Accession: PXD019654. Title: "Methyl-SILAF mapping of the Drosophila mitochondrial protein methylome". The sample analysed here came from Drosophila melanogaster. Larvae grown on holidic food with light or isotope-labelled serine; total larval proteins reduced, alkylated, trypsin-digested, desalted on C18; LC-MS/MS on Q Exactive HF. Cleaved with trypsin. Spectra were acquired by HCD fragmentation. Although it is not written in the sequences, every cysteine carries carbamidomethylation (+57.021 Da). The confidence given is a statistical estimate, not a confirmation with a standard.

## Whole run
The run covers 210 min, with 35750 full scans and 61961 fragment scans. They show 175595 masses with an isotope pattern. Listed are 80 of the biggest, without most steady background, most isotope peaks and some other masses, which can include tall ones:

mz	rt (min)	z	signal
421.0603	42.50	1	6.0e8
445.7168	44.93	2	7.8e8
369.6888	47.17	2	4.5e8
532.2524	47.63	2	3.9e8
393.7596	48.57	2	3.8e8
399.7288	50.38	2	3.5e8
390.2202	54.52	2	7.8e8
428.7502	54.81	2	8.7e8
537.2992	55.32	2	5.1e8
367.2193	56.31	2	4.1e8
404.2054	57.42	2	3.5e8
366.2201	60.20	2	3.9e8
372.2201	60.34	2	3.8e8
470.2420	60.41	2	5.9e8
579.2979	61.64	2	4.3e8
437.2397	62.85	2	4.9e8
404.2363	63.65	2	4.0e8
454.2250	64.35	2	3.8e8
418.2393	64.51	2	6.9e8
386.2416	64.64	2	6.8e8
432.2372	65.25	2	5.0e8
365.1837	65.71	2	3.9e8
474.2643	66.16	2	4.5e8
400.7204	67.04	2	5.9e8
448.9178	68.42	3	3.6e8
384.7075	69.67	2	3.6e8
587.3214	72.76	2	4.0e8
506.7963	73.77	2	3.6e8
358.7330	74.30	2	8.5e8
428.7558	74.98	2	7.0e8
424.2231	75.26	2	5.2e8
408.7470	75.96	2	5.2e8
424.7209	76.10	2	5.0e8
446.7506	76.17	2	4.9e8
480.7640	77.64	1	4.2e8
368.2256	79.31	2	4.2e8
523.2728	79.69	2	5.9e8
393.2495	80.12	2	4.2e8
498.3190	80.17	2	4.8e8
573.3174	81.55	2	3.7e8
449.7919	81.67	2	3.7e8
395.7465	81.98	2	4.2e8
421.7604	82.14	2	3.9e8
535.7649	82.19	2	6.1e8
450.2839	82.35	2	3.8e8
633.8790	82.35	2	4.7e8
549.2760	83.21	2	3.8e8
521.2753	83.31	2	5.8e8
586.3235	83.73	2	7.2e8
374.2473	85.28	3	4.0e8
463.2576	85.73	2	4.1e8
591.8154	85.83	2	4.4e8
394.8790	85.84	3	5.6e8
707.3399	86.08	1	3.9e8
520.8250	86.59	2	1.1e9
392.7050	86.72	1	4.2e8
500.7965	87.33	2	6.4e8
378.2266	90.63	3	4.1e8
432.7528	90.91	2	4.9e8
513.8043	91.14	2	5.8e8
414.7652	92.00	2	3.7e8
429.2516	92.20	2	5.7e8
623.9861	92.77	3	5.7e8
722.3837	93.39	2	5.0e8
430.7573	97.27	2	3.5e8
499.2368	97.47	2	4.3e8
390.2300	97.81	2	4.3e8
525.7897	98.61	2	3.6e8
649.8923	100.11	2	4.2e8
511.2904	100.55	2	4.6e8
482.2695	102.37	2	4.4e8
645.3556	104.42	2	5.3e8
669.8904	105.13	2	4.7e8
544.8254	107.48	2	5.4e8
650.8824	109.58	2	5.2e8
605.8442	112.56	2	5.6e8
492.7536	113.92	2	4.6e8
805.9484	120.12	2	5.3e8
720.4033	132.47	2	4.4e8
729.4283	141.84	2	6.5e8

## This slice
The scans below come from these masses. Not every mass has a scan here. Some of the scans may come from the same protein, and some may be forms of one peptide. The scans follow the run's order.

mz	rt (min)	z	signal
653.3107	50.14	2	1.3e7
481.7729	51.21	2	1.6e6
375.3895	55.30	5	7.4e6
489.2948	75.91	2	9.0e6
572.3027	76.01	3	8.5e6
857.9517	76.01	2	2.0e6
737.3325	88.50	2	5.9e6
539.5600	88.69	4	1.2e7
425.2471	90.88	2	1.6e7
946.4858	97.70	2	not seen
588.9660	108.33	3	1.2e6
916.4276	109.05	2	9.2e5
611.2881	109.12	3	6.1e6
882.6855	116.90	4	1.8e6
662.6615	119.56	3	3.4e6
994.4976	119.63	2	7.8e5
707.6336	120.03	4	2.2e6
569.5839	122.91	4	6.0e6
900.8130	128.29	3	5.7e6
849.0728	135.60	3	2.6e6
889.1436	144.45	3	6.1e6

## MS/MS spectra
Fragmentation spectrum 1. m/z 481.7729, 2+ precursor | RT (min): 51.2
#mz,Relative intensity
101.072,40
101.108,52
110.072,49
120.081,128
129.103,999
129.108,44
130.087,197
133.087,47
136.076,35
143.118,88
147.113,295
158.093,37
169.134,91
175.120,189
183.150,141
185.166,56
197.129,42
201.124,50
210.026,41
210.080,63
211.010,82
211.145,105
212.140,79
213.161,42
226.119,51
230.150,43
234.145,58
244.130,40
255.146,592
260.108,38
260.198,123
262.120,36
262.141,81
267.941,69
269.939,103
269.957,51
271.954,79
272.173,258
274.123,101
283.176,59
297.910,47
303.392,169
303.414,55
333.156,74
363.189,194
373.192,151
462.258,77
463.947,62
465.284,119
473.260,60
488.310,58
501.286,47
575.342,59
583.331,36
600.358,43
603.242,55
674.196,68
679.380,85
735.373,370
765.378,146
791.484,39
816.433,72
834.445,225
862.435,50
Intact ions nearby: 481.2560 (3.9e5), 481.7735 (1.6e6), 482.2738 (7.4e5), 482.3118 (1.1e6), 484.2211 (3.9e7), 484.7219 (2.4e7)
Match: KVCLVTDK (confidence 0.99)
Protein: Probable hydroxyacid-oxoacid transhydrogenase, mitochondrial (T3dh, Q9W265)
Fragment matches:
ion	m/z
y1	147.113
y2	262.141
y3	363.189
y4	462.258
y5	575.342
y6	735.373
y7	834.445
b4	501.286
b5	600.358
b7	816.433
y1-H2O	129.103
y1-NH3	130.087
y2-H2O	244.130
b2-NH3	211.145
b5-NH3	583.331
a1	101.108
parent-NH3 2+	473.260
int(VCL)	373.192

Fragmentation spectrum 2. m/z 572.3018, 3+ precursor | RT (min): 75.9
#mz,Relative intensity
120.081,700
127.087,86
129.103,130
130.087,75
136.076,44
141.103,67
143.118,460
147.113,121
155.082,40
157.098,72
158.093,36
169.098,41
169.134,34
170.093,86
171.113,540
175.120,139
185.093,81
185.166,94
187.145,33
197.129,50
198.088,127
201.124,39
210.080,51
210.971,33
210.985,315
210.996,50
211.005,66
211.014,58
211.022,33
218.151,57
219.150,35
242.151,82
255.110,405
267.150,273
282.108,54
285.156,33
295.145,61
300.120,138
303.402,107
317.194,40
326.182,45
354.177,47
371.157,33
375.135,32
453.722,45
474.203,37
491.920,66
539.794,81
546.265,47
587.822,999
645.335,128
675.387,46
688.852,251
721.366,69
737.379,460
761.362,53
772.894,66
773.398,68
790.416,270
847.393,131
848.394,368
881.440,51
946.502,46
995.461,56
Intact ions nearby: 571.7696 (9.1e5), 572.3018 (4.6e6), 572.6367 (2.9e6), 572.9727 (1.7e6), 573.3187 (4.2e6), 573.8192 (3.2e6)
Match: GLAPSDPSLRPTYQGR (confidence 0.90)
Protein: Probable hydroxyacid-oxoacid transhydrogenase, mitochondrial (T3dh, Q9W265)
Fragment matches:
ion	m/z
y1	175.120
y6	721.366
y10 2+	587.822
y11 2+	645.335
y12 2+	688.852
y13 2+	737.379
y13 3+	491.920
y14 2+	772.894
b2	171.113
b3	242.151
y1-NH3	158.093
a2	143.118
int(PSD-H2O)	282.108
int(PSD)	300.120
int(APSD)	371.157
imm(Y)	136.076
y14 2+ M+1	773.398

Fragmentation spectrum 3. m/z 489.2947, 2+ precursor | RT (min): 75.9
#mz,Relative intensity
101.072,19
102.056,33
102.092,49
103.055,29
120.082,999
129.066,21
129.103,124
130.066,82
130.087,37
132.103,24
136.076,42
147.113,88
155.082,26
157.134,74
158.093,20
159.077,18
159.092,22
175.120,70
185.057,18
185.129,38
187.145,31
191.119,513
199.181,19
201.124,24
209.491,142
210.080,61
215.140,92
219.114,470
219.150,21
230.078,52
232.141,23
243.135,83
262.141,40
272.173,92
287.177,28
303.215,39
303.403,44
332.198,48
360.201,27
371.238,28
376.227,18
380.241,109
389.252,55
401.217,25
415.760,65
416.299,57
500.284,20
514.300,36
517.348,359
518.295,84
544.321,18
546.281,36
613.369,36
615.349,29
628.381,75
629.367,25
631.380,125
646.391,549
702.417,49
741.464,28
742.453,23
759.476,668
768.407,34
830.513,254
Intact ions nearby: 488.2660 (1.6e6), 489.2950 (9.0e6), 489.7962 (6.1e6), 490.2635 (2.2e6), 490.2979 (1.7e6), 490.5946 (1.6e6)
Match: FALETIRK (confidence 0.99)
Protein: Probable hydroxyacid-oxoacid transhydrogenase, mitochondrial (T3dh, Q9W265)
Fragment matches:
ion	m/z
y1	147.113
y2	303.215
y3	416.299
y4	517.348
y5	646.391
y6	759.476
y6 2+	380.241
y7	830.513
y7 2+	415.760
b2	219.114
b3	332.198
y1-H2O	129.103
y1-NH3	130.087
y5-H2O	628.381
y5-NH3	629.367
y6-H2O	741.464
y6-NH3	742.453
y6-H2O 2+	371.238
a2	191.119
int(AL-CO)	157.134
int(AL)	185.129
int(TI-CO)	187.145
int(TI)	215.140
int(LE)	243.135
int(ETIR)	500.284
imm(E)	102.056
imm(F)	120.082

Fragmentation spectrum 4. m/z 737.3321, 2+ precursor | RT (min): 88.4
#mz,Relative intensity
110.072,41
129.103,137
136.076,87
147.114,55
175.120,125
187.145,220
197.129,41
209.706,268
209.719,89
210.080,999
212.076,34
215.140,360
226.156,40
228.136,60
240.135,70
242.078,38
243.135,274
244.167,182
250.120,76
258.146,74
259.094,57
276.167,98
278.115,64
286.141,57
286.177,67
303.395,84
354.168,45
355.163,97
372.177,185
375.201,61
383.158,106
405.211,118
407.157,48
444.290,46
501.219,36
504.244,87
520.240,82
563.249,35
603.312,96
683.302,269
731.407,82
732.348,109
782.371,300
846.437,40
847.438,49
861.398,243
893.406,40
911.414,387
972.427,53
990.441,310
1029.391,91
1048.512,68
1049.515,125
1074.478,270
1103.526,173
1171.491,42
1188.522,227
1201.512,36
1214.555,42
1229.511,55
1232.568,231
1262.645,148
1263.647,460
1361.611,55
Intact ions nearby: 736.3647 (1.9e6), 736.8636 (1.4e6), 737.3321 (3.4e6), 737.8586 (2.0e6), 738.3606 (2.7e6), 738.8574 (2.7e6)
Match: N(deam)GINYEVYDETR (confidence 0.95)
Protein: Probable hydroxyacid-oxoacid transhydrogenase, mitochondrial (T3dh, Q9W265)
Fragment matches:
ion	m/z
y1	175.120
y2	276.167
y3	405.211
y4	520.240
y5	683.302
y6	782.371
y7	911.414
y8	1074.478
y9	1188.522
b3	286.141
b5	563.249
y7-H2O	893.406
y9-NH3	1171.491
b4-NH3	383.158
a3	258.146
int(NYE)	407.157
imm(Y)	136.076

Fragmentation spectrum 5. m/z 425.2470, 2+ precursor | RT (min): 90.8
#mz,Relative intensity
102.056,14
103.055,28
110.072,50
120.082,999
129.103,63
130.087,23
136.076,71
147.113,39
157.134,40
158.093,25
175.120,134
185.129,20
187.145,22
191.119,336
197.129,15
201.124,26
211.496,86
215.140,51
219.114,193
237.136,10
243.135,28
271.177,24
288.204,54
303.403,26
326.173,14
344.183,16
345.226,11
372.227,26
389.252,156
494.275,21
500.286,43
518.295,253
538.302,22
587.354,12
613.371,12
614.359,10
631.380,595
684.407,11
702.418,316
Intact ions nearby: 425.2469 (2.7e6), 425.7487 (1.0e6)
Against scan 3, the neutral mass is about 128.10 Da lighter. The peaks in common include that scan's b2. Moved by the same mass: scan 3's y2 to 175.120 (y1 here), y3 to 288.204 (y2 here), y4 to 389.252 (y3 here), y5 to 518.295 (y4 here), y6 to 631.380 (y5 here).
Match: FALETIR (confidence 0.99)
Protein: Probable hydroxyacid-oxoacid transhydrogenase, mitochondrial (T3dh, Q9W265)
Fragment matches:
ion	m/z
y1	175.120
y2	288.204
y3	389.252
y4	518.295
y5	631.380
y6	702.418
b2	219.114
y1-NH3	158.093
y2-NH3	271.177
y3-NH3	372.227
y4-H2O	500.286
y5-H2O	613.371
y5-NH3	614.359
y6-H2O	684.407
a2	191.119
int(AL-CO)	157.134
int(AL)	185.129
int(TI-CO)	187.145
int(TI-H2O)	197.129
int(TI)	215.140
int(LE)	243.135
int(LET-H2O)	326.173
int(LET)	344.183
imm(E)	102.056
imm(F)	120.082

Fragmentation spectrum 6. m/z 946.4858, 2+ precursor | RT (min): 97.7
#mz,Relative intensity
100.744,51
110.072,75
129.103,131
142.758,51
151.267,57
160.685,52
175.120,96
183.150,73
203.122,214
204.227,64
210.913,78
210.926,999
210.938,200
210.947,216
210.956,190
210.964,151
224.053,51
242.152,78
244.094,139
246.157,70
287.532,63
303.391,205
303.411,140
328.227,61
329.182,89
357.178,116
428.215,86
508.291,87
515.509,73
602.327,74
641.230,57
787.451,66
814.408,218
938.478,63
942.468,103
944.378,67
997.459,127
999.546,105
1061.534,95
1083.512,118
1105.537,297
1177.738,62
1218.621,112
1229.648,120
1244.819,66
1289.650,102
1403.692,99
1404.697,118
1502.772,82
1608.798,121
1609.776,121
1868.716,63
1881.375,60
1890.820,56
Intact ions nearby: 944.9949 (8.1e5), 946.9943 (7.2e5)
Match: KNFVNAIYQPDNLEAR (confidence 0.90)
Protein: Probable hydroxyacid-oxoacid transhydrogenase, mitochondrial (T3dh, Q9W265)
Fragment matches:
ion	m/z
y1	175.120
y2	246.157
y5	602.327
y7	814.408
y8	942.468
y9	1105.537
y10	1218.621
y11	1289.650
y12	1403.692
y13	1502.772
b7	787.451
b12	1404.697
b9-NH3	1061.534
int(NLE)	357.178
int(NLEA)	428.215

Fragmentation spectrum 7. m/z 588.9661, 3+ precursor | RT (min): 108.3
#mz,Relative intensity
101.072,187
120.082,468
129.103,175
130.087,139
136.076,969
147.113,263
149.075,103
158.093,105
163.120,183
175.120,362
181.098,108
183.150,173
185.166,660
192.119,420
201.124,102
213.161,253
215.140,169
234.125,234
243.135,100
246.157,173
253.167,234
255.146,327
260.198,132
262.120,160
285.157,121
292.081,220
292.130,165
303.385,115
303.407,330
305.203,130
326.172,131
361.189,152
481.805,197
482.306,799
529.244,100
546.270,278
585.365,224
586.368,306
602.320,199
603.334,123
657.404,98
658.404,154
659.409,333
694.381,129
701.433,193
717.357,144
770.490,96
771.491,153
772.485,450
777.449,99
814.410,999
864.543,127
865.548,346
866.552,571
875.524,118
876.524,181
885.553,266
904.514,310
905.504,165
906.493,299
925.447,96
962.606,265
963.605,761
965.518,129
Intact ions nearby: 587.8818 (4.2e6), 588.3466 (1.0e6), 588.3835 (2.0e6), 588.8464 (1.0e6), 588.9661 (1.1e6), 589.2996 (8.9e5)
Match: NFVNAIYQPDNLEAR with an M+1 precursor (confidence 0.99)
Protein: Probable hydroxyacid-oxoacid transhydrogenase, mitochondrial (T3dh, Q9W265)
Fragment matches:
ion	m/z
y1	175.120
y2	246.157
y6	717.357
y7	814.410
b2	262.120
b3	361.189
b5	546.270
y1-NH3	158.093
y8-NH3	925.447
b5-NH3	529.244
a2	234.125
int(VNA)	285.157
imm(Q)	101.072
imm(F)	120.082
imm(Y)	136.076

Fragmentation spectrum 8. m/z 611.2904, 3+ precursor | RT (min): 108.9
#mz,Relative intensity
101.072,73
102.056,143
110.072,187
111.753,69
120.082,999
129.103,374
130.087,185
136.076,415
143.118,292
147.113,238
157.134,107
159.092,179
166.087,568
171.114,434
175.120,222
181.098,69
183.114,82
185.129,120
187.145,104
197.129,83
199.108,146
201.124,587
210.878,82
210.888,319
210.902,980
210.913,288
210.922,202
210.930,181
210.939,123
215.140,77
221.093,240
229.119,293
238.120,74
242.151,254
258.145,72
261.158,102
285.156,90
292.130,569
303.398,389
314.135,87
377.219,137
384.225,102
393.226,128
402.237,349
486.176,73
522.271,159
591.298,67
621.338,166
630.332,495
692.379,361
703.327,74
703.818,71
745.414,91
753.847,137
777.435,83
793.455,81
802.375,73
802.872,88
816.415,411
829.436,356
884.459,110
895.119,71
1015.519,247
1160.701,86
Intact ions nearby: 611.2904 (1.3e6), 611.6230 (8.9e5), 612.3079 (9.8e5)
Match: VEPTDGSMWHAVEFAR (confidence 0.99)
Protein: Probable hydroxyacid-oxoacid transhydrogenase, mitochondrial (T3dh, Q9W265)
Fragment matches:
ion	m/z
y1	175.120
y3	393.226
y4	522.271
y5	621.338
y6	692.379
y7	829.436
y8	1015.519
y12 2+	703.327
y13 2+	753.847
y14 2+	802.375
b2	229.119
a2	201.124
int(PTD)	314.135
imm(E)	102.056
imm(H)	110.072
imm(F)	120.082
imm(W)	159.092
y14 2+ M+1	802.872
Apparently also in the isolation window: YGAIWPMPTGK, charge 2, m/z 610.81; its peaks: y1 147.113, b2 221.093, b3 292.130, y4 402.237, b5 591.298, y6 630.332, y7 816.415

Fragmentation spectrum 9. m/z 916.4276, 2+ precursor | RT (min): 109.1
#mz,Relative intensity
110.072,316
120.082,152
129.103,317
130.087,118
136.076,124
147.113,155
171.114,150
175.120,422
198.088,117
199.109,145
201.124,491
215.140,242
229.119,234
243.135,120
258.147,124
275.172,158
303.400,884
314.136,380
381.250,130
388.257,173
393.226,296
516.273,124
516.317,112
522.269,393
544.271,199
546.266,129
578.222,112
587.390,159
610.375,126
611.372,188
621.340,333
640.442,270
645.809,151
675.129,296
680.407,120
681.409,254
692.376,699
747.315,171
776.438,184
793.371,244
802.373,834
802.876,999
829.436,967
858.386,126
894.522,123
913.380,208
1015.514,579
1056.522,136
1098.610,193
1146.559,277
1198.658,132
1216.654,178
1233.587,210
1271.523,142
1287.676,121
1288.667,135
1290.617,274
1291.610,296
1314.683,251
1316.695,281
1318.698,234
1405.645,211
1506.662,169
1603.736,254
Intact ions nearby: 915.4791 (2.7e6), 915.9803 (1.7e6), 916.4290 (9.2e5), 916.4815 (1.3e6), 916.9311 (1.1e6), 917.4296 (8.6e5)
Same neutral mass as scan 8, at another charge and at about the same time. Recurring here: scan 8's y1, y3, y4, y5, y6, y7, y8 and y14 2+.
Match: VEPTDGSMWHAVEFAR (confidence 0.99)
Protein: Probable hydroxyacid-oxoacid transhydrogenase, mitochondrial (T3dh, Q9W265)
Fragment matches:
ion	m/z
y1	175.120
y3	393.226
y4	522.269
y5	621.340
y6	692.376
y7	829.436
y8	1015.514
y9	1146.559
y10	1233.587
y11	1290.617
y11 2+	645.809
y12	1405.645
y14	1603.736
y14 2+	802.373
b2	229.119
y14-H2O 2+	793.371
y15-NH3 2+	858.386
a2	201.124
int(AV)	171.114
int(PT)	199.109
int(PTD)	314.136
imm(H)	110.072
imm(F)	120.082
y14 2+ M+1	802.876
y11 M+1	1291.610

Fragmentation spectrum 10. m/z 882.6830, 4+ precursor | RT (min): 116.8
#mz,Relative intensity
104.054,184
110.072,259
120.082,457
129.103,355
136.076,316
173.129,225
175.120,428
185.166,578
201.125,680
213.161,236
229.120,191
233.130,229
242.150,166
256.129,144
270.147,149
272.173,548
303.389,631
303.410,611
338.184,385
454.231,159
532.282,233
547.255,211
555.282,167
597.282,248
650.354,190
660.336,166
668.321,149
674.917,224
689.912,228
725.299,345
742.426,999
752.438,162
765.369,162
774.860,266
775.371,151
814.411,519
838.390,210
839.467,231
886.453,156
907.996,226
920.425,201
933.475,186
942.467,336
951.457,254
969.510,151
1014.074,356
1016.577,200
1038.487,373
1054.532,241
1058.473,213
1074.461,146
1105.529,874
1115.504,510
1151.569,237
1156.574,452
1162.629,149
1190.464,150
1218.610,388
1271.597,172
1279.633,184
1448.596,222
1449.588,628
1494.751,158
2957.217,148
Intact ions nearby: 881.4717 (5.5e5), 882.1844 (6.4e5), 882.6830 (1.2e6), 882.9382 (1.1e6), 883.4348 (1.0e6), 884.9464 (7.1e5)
Match: SQMHLASTMAGVGFGNAGVHLCHGLSYPISGNVR with an M+2 precursor (confidence 0.90)
Protein: Probable hydroxyacid-oxoacid transhydrogenase, mitochondrial (T3dh, Q9W265)
Fragment matches:
ion	m/z
y1	175.120
y5	532.282
y7	742.426
y11	1162.629
y12 2+	650.354
y17 2+	933.475
y20 2+	1054.532
y22 2+	1156.574
b5	597.282
b6	668.321
b10	1058.473
b11	1115.504
b13	1271.597
b8-H2O	838.390
imm(M)	104.054
imm(H)	110.072
imm(F)	120.082
imm(Y)	136.076

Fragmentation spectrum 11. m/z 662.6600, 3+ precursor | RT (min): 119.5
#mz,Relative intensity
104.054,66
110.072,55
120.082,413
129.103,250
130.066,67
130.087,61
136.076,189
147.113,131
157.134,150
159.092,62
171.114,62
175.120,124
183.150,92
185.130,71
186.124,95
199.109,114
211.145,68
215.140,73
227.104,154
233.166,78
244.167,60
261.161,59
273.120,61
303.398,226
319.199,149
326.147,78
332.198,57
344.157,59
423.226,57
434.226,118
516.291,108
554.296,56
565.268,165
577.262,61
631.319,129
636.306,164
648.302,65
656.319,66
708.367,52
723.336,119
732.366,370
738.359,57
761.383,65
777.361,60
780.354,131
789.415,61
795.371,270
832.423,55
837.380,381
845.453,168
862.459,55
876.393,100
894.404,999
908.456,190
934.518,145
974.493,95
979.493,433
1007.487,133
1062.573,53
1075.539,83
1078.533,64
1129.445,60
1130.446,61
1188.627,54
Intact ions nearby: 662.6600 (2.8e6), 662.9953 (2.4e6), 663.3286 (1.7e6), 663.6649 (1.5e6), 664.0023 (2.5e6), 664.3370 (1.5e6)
Match: GKEFDAFLAIGGGSAMDTAK (confidence 0.99)
Protein: Probable hydroxyacid-oxoacid transhydrogenase, mitochondrial (T3dh, Q9W265)
Fragment matches:
ion	m/z
y1	147.113
y3	319.199
y4	434.226
y5	565.268
y6	636.306
y7	723.336
y8	780.354
y9	837.380
y10	894.404
y11	1007.487
y12	1078.533
b2	186.124
b5	577.262
b6	648.302
b7	795.371
b8	908.456
b9	979.493
y1-H2O	129.103
y1-NH3	130.087
y10-H2O	876.393
b7-H2O	777.361
int(LA-CO)	157.134
int(IG)	171.114
int(LA)	185.130
int(FL-CO)	233.166
int(FL)	261.161
int(GGSA)	273.120
int(AFL)	332.198
imm(M)	104.054
imm(F)	120.082

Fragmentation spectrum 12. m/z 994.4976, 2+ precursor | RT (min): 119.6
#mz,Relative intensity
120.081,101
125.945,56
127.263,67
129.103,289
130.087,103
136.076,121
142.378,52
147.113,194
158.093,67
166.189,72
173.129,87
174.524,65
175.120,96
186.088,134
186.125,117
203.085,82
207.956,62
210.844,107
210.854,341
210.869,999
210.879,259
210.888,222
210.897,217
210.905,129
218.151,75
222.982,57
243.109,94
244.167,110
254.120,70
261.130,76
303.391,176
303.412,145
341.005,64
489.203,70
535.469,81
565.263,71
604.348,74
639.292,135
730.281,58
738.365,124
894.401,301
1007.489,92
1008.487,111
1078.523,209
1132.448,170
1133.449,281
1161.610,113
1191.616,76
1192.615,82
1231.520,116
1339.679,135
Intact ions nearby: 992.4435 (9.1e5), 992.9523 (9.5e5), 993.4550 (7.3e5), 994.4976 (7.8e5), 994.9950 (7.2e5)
Match: GKEFDAFLAIGGGSAMDTAK with an M+2 precursor (confidence 0.90)
Protein: Probable hydroxyacid-oxoacid transhydrogenase, mitochondrial (T3dh, Q9W265)
Fragment matches:
ion	m/z
y1	147.113
y2	218.151
y5	565.263
y10	894.401
y11	1007.489
y12	1078.523
y13	1191.616
b2	186.125
y1-H2O	129.103
y1-NH3	130.087
imm(F)	120.081
y11 M+1	1008.487
y13 M+1	1192.615

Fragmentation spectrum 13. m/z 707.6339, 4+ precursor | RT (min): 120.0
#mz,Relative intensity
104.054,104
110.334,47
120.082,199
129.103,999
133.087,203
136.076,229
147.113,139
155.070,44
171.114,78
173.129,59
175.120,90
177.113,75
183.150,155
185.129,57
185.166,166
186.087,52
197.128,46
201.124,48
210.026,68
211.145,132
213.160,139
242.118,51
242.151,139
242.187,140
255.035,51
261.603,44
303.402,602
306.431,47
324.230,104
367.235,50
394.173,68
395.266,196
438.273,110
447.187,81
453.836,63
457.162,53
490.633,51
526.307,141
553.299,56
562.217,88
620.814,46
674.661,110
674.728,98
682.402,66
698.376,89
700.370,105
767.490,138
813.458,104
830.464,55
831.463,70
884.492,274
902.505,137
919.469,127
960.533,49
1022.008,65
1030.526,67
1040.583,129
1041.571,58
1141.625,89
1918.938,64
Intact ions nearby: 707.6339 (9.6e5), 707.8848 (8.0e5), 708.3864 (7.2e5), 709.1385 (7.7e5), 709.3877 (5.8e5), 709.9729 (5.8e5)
Match: LKPLIAMPTTSGTGSETTGVAIFDYKK with an M+1 precursor (confidence 0.90)
Protein: Probable hydroxyacid-oxoacid transhydrogenase, mitochondrial (T3dh, Q9W265)
Fragment matches:
ion	m/z
y1	147.113
y3	438.273
y4	553.299
y5	700.370
y6	813.458
y7	884.492
y9	1040.583
y10	1141.625
y20 2+	1030.526
b2	242.187
b7	767.490
y1-H2O	129.103
y20-NH3 2+	1022.008
int(PLI)	324.230
int(PLIA)	395.266
int(PLIAM)	526.307
imm(M)	104.054
imm(F)	120.082
imm(Y)	136.076

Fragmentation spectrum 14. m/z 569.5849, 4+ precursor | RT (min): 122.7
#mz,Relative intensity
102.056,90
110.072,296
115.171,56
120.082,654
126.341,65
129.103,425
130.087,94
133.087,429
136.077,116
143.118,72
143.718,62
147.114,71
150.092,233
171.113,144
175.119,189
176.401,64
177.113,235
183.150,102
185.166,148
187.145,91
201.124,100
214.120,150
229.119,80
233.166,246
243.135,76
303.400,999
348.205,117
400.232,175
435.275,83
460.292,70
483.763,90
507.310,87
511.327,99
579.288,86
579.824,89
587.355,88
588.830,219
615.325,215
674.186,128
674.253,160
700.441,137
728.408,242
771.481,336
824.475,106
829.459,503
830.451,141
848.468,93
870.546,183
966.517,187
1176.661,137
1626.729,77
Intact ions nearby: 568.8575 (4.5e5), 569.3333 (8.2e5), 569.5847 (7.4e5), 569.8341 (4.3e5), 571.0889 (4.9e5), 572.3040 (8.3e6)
Match: FLKPTLAVIDPLHTLSQPQR with an M+1 precursor (confidence 0.99)
Protein: Probable hydroxyacid-oxoacid transhydrogenase, mitochondrial (T3dh, Q9W265)
Fragment matches:
ion	m/z
y1	175.119
y3	400.232
y5	615.325
y6	728.408
y7	829.459
y8	966.517
y8 2+	483.763
y10	1176.661
y10 2+	588.830
b5	587.355
b6	700.441
b7	771.481
b8	870.546
y10-H2O 2+	579.824
a2	233.166
int(AV-CO)	143.118
int(AV)	171.113
int(LS)	201.124
int(ID)	229.119
int(PLH)	348.205
imm(H)	110.072
imm(F)	120.082

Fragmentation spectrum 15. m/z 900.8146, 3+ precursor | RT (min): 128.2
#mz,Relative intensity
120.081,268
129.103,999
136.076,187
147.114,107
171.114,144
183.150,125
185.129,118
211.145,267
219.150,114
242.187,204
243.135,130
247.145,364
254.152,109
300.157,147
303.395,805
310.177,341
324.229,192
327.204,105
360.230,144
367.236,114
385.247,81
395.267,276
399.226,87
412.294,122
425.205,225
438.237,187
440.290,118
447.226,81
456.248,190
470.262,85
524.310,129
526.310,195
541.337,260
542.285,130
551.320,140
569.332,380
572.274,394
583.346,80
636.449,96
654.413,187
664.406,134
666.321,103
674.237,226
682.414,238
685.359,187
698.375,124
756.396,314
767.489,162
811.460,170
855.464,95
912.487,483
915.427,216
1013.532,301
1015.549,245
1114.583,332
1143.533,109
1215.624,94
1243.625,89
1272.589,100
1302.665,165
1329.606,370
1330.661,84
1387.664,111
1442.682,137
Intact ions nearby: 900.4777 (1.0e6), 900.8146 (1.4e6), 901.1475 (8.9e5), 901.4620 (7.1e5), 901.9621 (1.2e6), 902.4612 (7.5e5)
Match: LKPLIAMPTTSGTGSETTGVAIFDYK with an M+2 precursor (confidence 0.99)
Protein: Probable hydroxyacid-oxoacid transhydrogenase, mitochondrial (T3dh, Q9W265)
Fragment matches:
ion	m/z
y1	147.114
y2	310.177
y3	425.205
y4	572.274
y5	685.359
y6	756.396
y7	855.464
y8	912.487
y9	1013.532
y10	1114.583
y11	1243.625
y12	1330.661
b2	242.187
b6	636.449
b7	767.489
y1-H2O	129.103
int(PTT)	300.157
int(PLI)	324.229
int(PLIA)	395.267
int(AIFD)	447.226
int(PLIAM)	526.310
imm(F)	120.081
imm(Y)	136.076

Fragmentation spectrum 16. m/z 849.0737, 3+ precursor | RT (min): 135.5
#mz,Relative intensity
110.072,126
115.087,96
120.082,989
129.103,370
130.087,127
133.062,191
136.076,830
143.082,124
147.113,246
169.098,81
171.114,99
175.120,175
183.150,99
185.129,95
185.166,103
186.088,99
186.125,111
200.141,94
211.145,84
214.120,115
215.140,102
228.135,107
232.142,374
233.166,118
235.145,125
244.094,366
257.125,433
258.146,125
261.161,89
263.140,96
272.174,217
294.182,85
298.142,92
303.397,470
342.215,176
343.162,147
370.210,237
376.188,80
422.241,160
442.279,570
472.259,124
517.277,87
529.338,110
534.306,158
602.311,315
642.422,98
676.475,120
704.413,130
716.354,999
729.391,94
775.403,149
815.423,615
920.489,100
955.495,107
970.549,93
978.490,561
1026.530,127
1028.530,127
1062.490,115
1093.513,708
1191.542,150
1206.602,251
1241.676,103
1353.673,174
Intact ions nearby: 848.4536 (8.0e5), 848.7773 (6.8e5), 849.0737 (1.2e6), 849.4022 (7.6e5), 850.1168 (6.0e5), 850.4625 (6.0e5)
Match: AANLFSSDANAEFLDYVNCPIGR with an M+1 precursor (confidence 0.99)
Protein: Probable hydroxyacid-oxoacid transhydrogenase, mitochondrial (T3dh, Q9W265)
Fragment matches:
ion	m/z
y1	175.120
y2	232.142
y4	442.279
y5	602.311
y6	716.354
y7	815.423
y8	978.490
y9	1093.513
y10	1206.602
y11	1353.673
b2	143.082
b3	257.125
b4	370.210
b5	517.277
b11	1062.490
b12	1191.542
a2	115.087
a4	342.215
int(IG)	171.114
int(PI-CO)	183.150
int(AN)	186.088
int(VN-CO)	186.125
int(NL-CO)	200.141
int(PI)	211.145
int(VN)	214.120
int(NL)	228.135
int(LF-CO)	233.166
int(YV-CO)	235.145
int(LF)	261.161
int(YV)	263.140
int(FLD)	376.188
imm(F)	120.082
imm(Y)	136.076

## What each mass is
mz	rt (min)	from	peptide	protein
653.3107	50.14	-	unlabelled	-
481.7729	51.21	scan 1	KVCLVTDK	T3dh
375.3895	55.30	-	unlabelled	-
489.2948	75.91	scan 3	FALETIRK	T3dh
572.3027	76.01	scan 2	GLAPSDPSLRPTYQGR	T3dh
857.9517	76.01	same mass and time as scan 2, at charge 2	GLAPSDPSLRPTYQGR	T3dh
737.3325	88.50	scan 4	N(deam)GINYEVYDETR	T3dh
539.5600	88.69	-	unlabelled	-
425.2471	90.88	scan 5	FALETIR	T3dh
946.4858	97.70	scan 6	KNFVNAIYQPDNLEAR	T3dh
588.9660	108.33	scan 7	NFVNAIYQPDNLEAR with an M+1 precursor	T3dh
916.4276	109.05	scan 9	VEPTDGSMWHAVEFAR	T3dh
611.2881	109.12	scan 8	VEPTDGSMWHAVEFAR	T3dh
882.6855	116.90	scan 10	SQMHLASTMAGVGFGNAGVHLCHGLSYPISGNVR with an M+2 precursor	T3dh
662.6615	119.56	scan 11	GKEFDAFLAIGGGSAMDTAK	T3dh
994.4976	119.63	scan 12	GKEFDAFLAIGGGSAMDTAK with an M+2 precursor	T3dh
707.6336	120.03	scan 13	LKPLIAMPTTSGTGSETTGVAIFDYKK with an M+1 precursor	T3dh
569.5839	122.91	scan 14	FLKPTLAVIDPLHTLSQPQR with an M+1 precursor	T3dh
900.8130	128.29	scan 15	LKPLIAMPTTSGTGSETTGVAIFDYK with an M+2 precursor	T3dh
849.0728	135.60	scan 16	AANLFSSDANAEFLDYVNCPIGR with an M+1 precursor	T3dh
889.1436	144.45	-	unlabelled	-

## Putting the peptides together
- Scans 1, 2, 3, 4, 5, 6, 7, 8, 9, 10, 11, 12, 13, 14, 15 and 16: 14 peptides of Probable hydroxyacid-oxoacid transhydrogenase, mitochondrial (T3dh, Q9W265). These scans cover residues 72-79, 97-167, 175-201, 212-231, 257-272 and 282-338 of its 464 residues.